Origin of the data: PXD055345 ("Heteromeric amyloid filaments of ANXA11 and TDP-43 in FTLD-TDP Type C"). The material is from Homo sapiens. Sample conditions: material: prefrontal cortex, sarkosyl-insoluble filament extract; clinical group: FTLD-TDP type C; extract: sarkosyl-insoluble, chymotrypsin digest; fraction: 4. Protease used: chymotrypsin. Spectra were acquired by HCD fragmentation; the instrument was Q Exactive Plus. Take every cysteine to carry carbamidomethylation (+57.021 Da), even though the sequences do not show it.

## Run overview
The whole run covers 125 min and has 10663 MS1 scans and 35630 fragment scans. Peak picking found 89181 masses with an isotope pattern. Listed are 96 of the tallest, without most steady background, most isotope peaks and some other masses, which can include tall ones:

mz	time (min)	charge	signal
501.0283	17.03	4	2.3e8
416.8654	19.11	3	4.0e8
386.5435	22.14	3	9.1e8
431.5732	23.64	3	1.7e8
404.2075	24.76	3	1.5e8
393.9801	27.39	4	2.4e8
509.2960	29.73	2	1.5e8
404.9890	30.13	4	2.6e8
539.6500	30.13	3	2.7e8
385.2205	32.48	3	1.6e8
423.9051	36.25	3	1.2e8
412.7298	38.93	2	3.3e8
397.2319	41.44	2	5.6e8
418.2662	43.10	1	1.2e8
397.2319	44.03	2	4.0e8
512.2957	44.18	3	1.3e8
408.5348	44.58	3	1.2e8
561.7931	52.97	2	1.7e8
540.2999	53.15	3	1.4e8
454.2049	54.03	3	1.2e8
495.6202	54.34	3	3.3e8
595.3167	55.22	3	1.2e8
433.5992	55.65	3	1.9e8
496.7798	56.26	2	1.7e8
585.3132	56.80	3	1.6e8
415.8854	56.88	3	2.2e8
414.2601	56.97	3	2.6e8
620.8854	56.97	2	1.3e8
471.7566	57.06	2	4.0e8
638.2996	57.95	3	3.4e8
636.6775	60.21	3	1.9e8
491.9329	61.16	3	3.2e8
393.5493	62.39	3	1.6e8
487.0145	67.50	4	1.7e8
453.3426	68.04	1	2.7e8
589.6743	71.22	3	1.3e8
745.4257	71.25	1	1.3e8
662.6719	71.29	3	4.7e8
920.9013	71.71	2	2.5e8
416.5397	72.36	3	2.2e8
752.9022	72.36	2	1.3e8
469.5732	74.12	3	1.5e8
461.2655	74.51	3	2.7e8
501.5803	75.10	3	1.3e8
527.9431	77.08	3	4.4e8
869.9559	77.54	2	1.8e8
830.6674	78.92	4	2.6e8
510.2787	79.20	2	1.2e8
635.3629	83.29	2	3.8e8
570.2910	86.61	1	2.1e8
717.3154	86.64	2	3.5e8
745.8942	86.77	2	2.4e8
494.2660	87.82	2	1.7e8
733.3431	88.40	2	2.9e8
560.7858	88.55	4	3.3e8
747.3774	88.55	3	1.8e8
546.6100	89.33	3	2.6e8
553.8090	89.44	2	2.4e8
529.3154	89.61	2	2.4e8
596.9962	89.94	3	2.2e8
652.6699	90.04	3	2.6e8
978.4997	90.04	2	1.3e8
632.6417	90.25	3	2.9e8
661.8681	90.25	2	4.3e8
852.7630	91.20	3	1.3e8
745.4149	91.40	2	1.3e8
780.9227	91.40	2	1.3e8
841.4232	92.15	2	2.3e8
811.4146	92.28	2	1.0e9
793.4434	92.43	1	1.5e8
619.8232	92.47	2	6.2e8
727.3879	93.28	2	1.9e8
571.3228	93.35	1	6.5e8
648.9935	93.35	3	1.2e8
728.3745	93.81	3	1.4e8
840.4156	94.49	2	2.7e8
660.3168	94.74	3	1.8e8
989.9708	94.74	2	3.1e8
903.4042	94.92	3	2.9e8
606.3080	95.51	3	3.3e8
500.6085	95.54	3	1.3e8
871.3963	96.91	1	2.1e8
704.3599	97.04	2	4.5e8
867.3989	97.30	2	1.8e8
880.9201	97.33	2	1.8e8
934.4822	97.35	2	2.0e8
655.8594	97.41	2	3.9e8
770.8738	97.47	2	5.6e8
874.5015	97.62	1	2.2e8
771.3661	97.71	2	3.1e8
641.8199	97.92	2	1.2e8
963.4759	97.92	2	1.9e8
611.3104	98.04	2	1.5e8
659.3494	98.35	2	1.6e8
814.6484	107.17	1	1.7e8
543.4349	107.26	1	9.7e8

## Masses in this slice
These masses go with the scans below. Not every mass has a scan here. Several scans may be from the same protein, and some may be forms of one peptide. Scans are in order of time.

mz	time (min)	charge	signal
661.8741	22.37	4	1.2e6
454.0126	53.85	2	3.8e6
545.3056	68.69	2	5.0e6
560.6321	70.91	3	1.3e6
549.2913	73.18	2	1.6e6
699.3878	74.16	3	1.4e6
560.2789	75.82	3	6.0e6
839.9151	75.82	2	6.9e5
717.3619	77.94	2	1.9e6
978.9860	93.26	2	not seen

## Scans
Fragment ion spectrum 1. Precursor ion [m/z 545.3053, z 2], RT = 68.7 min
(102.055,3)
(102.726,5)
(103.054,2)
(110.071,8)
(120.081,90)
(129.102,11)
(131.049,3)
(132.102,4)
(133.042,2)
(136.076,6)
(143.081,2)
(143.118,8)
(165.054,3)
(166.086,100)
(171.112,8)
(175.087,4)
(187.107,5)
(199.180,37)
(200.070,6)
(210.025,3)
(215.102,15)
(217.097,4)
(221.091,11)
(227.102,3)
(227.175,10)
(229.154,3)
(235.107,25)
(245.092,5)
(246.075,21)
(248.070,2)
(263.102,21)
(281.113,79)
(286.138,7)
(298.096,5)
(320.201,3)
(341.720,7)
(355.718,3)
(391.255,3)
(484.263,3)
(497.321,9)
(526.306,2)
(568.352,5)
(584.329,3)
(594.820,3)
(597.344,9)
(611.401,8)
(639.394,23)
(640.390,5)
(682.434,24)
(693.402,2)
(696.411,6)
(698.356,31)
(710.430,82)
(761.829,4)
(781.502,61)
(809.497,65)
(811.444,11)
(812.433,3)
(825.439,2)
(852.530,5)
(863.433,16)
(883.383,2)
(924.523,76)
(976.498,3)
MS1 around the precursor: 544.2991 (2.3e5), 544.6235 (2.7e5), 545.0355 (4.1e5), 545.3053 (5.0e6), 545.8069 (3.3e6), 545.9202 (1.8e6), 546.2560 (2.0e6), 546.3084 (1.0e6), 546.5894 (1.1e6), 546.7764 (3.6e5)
Ion assignments:
mz,ion
166.09,y1 +F
281.11,y2 +D
863.43,y8
227.18,b2 +LL
497.32,b4 +NR
568.35,b5 +A
639.39,b6 +A
320.20,b6²⁺
710.43,b7 +A
355.72,b7²⁺
809.50,b8 +V
924.52,b9 +D
263.10,y2-H2O
693.40,b7-NH3
199.18,a2
611.40,a6
682.43,a7
781.50,a8
143.08,int. AA
143.12,int. AV-CO
171.11,int. AV
187.11,int. VD-CO
215.10,int. VD
286.14,int. AVD
120.08,F immonium
Top candidate: LLNRAAAVDF (prob. 99%)

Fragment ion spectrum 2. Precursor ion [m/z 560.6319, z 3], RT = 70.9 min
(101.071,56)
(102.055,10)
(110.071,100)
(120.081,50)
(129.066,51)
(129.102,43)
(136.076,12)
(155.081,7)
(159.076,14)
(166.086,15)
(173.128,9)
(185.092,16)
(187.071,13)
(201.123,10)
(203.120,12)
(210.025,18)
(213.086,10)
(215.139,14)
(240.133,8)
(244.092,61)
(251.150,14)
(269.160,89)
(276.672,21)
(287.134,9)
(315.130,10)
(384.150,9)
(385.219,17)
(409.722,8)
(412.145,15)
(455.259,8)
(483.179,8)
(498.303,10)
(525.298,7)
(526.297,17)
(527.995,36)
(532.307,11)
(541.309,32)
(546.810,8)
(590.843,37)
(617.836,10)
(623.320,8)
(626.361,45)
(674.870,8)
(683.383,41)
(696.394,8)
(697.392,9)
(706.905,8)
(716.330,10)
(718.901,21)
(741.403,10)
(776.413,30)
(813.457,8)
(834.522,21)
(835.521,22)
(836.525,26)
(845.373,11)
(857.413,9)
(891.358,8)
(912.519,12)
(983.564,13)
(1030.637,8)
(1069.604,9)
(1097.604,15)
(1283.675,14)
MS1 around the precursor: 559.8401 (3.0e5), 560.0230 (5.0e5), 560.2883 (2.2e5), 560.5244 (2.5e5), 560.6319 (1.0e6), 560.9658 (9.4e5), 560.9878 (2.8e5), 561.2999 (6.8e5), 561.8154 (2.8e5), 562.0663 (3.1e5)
Ion assignments:
mz,ion
269.16,y2 +HL
455.26,y4 +SV
526.30,y5 +A
541.31,y10²⁺
590.84,y11²⁺ +V
626.36,y12²⁺ +A
683.38,y13²⁺ +N
718.90,y14²⁺ +A
776.41,y15²⁺ +D
129.07,b2 +GA
244.09,b3 +D
315.13,b4 +A
251.15,y2-H2O
532.31,y10-H2O²⁺
674.87,y13-NH3²⁺
412.15,b5-NH3
483.18,b6-NH3
101.07,a2
287.13,a4
159.08,int. AS
173.13,int. VT-CO
187.07,int. AD
201.12,int. VT
110.07,H immonium
Top candidate: GADANAVTRQGIASVHL (prob. 99%)

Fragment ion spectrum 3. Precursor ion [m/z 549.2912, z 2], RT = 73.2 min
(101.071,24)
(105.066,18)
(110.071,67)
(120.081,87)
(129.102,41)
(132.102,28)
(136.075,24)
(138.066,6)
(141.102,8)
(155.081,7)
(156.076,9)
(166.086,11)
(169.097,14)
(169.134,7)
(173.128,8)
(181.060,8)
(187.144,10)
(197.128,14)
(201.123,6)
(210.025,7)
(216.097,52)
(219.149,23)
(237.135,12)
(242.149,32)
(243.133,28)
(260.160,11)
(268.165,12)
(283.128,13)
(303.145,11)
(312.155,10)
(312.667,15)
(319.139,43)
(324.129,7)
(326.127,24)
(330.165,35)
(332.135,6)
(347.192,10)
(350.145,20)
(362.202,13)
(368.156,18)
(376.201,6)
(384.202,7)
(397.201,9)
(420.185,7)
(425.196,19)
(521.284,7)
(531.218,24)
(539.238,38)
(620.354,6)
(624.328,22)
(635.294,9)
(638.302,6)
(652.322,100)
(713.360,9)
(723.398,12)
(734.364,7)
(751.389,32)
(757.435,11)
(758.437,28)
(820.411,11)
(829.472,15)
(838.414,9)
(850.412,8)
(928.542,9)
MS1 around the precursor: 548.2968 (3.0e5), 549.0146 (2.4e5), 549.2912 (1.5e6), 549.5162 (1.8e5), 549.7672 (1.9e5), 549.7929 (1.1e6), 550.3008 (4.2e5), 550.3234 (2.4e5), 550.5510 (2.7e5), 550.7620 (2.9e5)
Ion assignments:
mz,ion
132.10,y1 +L
260.16,y2 +Q
347.19,y3 +S
326.13,b3 +MGH
425.20,b4 +V
539.24,b5 +N
652.32,b6 +I
751.39,b7 +V
376.20,b7²⁺
838.41,b8 +S
242.15,y2-H2O
243.13,y2-NH3
330.17,y3-NH3
635.29,b6-NH3
734.36,b7-NH3
820.41,b8-H2O
397.20,a4
624.33,a6
723.40,a7
101.07,Q immonium
110.07,H immonium
Top candidate: MGHVNIVSQL (prob. 99%)

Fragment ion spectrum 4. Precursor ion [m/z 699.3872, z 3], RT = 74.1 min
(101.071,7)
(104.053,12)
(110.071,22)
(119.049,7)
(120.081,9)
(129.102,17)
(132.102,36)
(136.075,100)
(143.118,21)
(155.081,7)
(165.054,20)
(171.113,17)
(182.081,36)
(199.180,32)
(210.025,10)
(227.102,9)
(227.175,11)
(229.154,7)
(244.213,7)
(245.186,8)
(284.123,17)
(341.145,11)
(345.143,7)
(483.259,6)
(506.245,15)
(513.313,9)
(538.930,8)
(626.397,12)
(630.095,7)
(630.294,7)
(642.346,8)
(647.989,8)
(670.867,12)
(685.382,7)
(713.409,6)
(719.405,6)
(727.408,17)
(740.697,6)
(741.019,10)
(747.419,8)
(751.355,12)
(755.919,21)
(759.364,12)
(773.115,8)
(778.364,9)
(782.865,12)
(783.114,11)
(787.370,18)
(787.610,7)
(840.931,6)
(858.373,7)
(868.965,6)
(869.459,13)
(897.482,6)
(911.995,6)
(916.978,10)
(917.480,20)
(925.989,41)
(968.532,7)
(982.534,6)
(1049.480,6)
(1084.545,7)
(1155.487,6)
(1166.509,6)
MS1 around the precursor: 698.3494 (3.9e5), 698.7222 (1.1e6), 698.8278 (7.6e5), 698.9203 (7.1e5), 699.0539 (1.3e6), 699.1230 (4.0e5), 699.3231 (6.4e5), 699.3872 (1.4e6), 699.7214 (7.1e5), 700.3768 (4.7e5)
Ion assignments:
mz,ion
132.10,y1 +L
245.19,y2 +I
642.35,y7
171.11,b2 +AV
513.31,b5 +VSR
626.40,b6 +I
670.87,b12²⁺
727.41,b13²⁺ +I
755.92,b14²⁺ +G
868.97,b16²⁺ +PE
897.48,b17²⁺ +G
925.99,b18²⁺ +G
982.53,b19²⁺ +I
227.18,y2-H2O
916.98,b18-H2O²⁺
917.48,b18-NH3²⁺
143.12,a2
284.12,int. GPE
341.15,int. GPEG
101.07,Q immonium
869.46,b16²⁺ 13C
Top candidate: AVVSRIKQESNQIGPEGGIL with an M+1 precursor (prob. 99%)

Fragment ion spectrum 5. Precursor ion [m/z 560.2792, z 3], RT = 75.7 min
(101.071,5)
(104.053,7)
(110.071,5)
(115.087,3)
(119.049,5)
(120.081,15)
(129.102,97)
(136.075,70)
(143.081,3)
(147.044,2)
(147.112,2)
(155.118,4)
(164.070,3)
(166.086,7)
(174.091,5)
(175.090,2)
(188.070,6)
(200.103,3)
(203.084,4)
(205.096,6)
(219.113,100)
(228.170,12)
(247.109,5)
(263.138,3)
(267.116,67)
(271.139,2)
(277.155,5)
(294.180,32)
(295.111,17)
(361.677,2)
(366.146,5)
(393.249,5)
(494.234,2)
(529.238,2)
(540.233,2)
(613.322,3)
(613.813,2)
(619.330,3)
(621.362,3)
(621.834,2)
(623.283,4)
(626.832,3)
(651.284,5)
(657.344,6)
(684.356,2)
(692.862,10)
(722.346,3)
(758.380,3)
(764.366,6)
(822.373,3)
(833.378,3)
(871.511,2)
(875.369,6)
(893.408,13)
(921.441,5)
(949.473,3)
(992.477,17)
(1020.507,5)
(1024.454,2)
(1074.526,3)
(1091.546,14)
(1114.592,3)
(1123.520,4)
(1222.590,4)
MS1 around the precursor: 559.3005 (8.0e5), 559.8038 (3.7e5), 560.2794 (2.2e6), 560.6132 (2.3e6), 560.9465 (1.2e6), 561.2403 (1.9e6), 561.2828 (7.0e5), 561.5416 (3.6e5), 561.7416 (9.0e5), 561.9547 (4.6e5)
Ion assignments:
mz,ion
166.09,y1 +F
294.18,y2 +K
393.25,y3 +V
621.36,y5 +EV
871.51,y7 +HL
1114.59,y9 +EN
621.83,y10²⁺ +Q
657.34,y11²⁺ +A
692.86,y12²⁺ +A
758.38,y13²⁺ +M
295.11,b2 +YM
366.15,b3 +A
277.16,y2-NH3
613.32,y10-NH3²⁺
684.36,y12-NH3²⁺
267.12,a2
115.09,int. AA-CO
143.08,int. AA
175.09,int. MA-CO
200.10,int. AQ
203.08,int. MA
228.17,int. VK
271.14,int. AAQ
494.23,int. ENHL
101.07,Q immonium
104.05,M immonium
110.07,H immonium
120.08,F immonium
136.08,Y immonium
Top candidate: YMAAQENHLEVVKF (prob. 99%)

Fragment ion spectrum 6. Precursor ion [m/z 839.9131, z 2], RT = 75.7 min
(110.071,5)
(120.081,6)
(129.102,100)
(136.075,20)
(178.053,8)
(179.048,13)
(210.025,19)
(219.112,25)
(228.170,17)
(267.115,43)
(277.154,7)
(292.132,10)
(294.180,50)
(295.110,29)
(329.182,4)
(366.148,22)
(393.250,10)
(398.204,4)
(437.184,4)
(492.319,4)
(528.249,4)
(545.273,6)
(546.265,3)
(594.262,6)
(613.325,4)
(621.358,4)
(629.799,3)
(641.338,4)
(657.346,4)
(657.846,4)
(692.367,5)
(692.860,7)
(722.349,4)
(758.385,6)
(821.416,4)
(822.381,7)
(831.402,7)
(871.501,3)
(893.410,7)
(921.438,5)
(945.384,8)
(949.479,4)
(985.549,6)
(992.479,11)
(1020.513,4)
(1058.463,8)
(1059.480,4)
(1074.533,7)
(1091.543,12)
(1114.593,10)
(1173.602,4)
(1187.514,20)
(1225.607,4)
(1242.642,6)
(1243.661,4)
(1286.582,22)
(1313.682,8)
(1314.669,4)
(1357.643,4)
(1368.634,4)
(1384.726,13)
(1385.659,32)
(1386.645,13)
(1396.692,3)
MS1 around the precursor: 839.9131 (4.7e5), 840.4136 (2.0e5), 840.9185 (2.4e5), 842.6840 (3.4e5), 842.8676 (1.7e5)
Same neutral mass as scan 5, at another charge and at about the same time. Shared peaks include scan 5's y2, y3, y5, y7, y9, y11²⁺, y12²⁺ and y13²⁺.
Ion assignments:
mz,ion
294.18,y2 +KF
393.25,y3 +V
492.32,y4 +V
621.36,y5 +E
871.50,y7 +HL
985.55,y8 +N
1114.59,y9 +E
1242.64,y10 +Q
1313.68,y11 +A
657.35,y11²⁺
1384.73,y12 +A
692.86,y12²⁺
758.39,y13²⁺ +M
295.11,b2 +YM
366.15,b3 +A
437.18,b4 +A
945.38,b8
1058.46,b9 +L
1187.51,b10 +E
594.26,b10²⁺
1286.58,b11 +V
1385.66,b12 +V
277.15,y2-NH3
1225.61,y10-NH3
1368.63,b12-NH3
267.12,a2
831.40,prec-NH3²⁺
228.17,int. VK
110.07,H immonium
120.08,F immonium
136.08,Y immonium
657.85,y11²⁺ 13C
Top candidate: YMAAQENHLEVVKF (prob. 99%)

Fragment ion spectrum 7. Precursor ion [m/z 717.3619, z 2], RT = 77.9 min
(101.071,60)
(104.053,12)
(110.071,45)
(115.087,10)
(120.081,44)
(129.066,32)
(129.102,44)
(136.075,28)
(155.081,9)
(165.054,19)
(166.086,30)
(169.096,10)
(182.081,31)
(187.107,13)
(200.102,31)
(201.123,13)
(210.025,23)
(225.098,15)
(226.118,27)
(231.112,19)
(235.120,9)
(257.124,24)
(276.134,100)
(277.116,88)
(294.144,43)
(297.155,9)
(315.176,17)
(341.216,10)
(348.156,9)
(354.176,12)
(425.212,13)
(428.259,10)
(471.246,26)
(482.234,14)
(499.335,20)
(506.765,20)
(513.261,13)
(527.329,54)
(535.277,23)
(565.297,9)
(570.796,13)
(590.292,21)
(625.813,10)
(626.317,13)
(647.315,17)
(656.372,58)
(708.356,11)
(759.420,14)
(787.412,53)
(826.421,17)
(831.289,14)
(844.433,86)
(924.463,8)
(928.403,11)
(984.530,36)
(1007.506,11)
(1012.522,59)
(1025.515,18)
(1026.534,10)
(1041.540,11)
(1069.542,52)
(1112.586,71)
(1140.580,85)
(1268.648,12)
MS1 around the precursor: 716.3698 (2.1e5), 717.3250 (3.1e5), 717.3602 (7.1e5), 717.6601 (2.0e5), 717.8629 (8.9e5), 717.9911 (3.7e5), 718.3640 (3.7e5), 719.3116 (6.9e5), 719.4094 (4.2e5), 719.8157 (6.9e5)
Ion assignments:
mz,ion
166.09,y1 +F
294.14,y2 +Q
590.29,y6
647.32,y7 +G
315.18,b3 +ASR
428.26,b4 +L
527.33,b5 +V
656.37,b6 +E
787.41,b7 +M
844.43,b8 +G
471.25,b9²⁺ +P
1012.52,b10 +A
506.77,b10²⁺
1069.54,b11 +G
535.28,b11²⁺
1140.58,b12 +A
570.80,b12²⁺
1268.65,b13 +Q
276.13,y2-H2O
277.12,y2-NH3
348.16,y3-NH3
826.42,b8-H2O
924.46,b9-NH3
625.81,b13-H2O²⁺
499.34,a5
759.42,a7
984.53,a10
1112.59,a12
708.36,prec-H2O²⁺
129.07,int. AG
155.08,int. GP
169.10,int. PA
200.10,int. AQ
226.12,int. GPA
257.12,int. GAQ
297.16,int. PAGA
425.21,int. PAGAQ
101.07,Q immonium
104.05,M immonium
120.08,F immonium
626.32,b13-H2O²⁺ 13C
Top candidate: ASRLVEMGPAGAQF (prob. 99%)

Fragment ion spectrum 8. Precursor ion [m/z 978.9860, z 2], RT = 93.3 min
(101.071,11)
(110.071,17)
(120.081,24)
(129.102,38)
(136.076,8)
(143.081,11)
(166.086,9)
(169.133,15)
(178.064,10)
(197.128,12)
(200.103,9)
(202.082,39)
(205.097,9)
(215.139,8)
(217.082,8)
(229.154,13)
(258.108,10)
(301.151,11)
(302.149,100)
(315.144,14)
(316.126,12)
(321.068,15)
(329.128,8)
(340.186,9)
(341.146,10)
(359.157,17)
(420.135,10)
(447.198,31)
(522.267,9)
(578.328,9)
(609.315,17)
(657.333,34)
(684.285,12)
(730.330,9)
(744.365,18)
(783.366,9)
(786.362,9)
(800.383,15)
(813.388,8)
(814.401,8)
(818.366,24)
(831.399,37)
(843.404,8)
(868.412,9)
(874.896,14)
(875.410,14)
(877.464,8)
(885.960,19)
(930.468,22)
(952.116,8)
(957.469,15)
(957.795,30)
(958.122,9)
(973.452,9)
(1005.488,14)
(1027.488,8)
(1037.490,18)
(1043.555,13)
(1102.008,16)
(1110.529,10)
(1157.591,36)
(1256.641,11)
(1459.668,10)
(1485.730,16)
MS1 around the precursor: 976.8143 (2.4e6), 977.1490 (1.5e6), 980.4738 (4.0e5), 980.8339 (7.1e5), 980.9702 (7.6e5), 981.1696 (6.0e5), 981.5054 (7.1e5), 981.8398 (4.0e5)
Ion assignments:
mz,ion
166.09,y1 +F
447.20,y4 +HSG
657.33,y6 +PI
744.37,y7 +S
831.40,y8 +S
930.47,y9 +V
1043.56,y10 +L
1157.59,y11 +N
1485.73,y14 +DNV
143.08,b2 +AA
258.11,b3 +D
359.16,b4 +T
800.38,b8
205.10,y2-H2O
813.39,y8-H2O
341.15,b4-H2O
684.29,b7-NH3
110.07,H immonium
120.08,F immonium
Top candidate: AADTLDNVNLVSSPIHSGF (prob. 99%)

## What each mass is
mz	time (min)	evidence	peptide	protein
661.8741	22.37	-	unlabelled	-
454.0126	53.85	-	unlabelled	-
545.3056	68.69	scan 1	LLNRAAAVDF	ANK3
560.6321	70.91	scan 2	GADANAVTRQGIASVHL	ANK3
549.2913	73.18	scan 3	MGHVNIVSQL	ANK3
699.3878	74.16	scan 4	AVVSRIKQESNQIGPEGGIL with an M+1 precursor	ANK3
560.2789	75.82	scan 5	YMAAQENHLEVVKF	ANK3 (or a close relative)
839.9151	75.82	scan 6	YMAAQENHLEVVKF	ANK3 (or a close relative)
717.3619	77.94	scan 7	ASRLVEMGPAGAQF	ANK3
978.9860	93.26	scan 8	AADTLDNVNLVSSPIHSGF	ANK3

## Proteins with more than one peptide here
- Scans 1, 2, 3, 4, 5, 6, 7 and 8: 7 peptides of Ankyrin-3 (ANK3, Q12955). These scans cover residues 145-158, 254-263, 443-452, 654-670, 966-984, 1043-1056 and 1135-1154 of its 4377 residues. 1 of the peptides could also come from a close relative.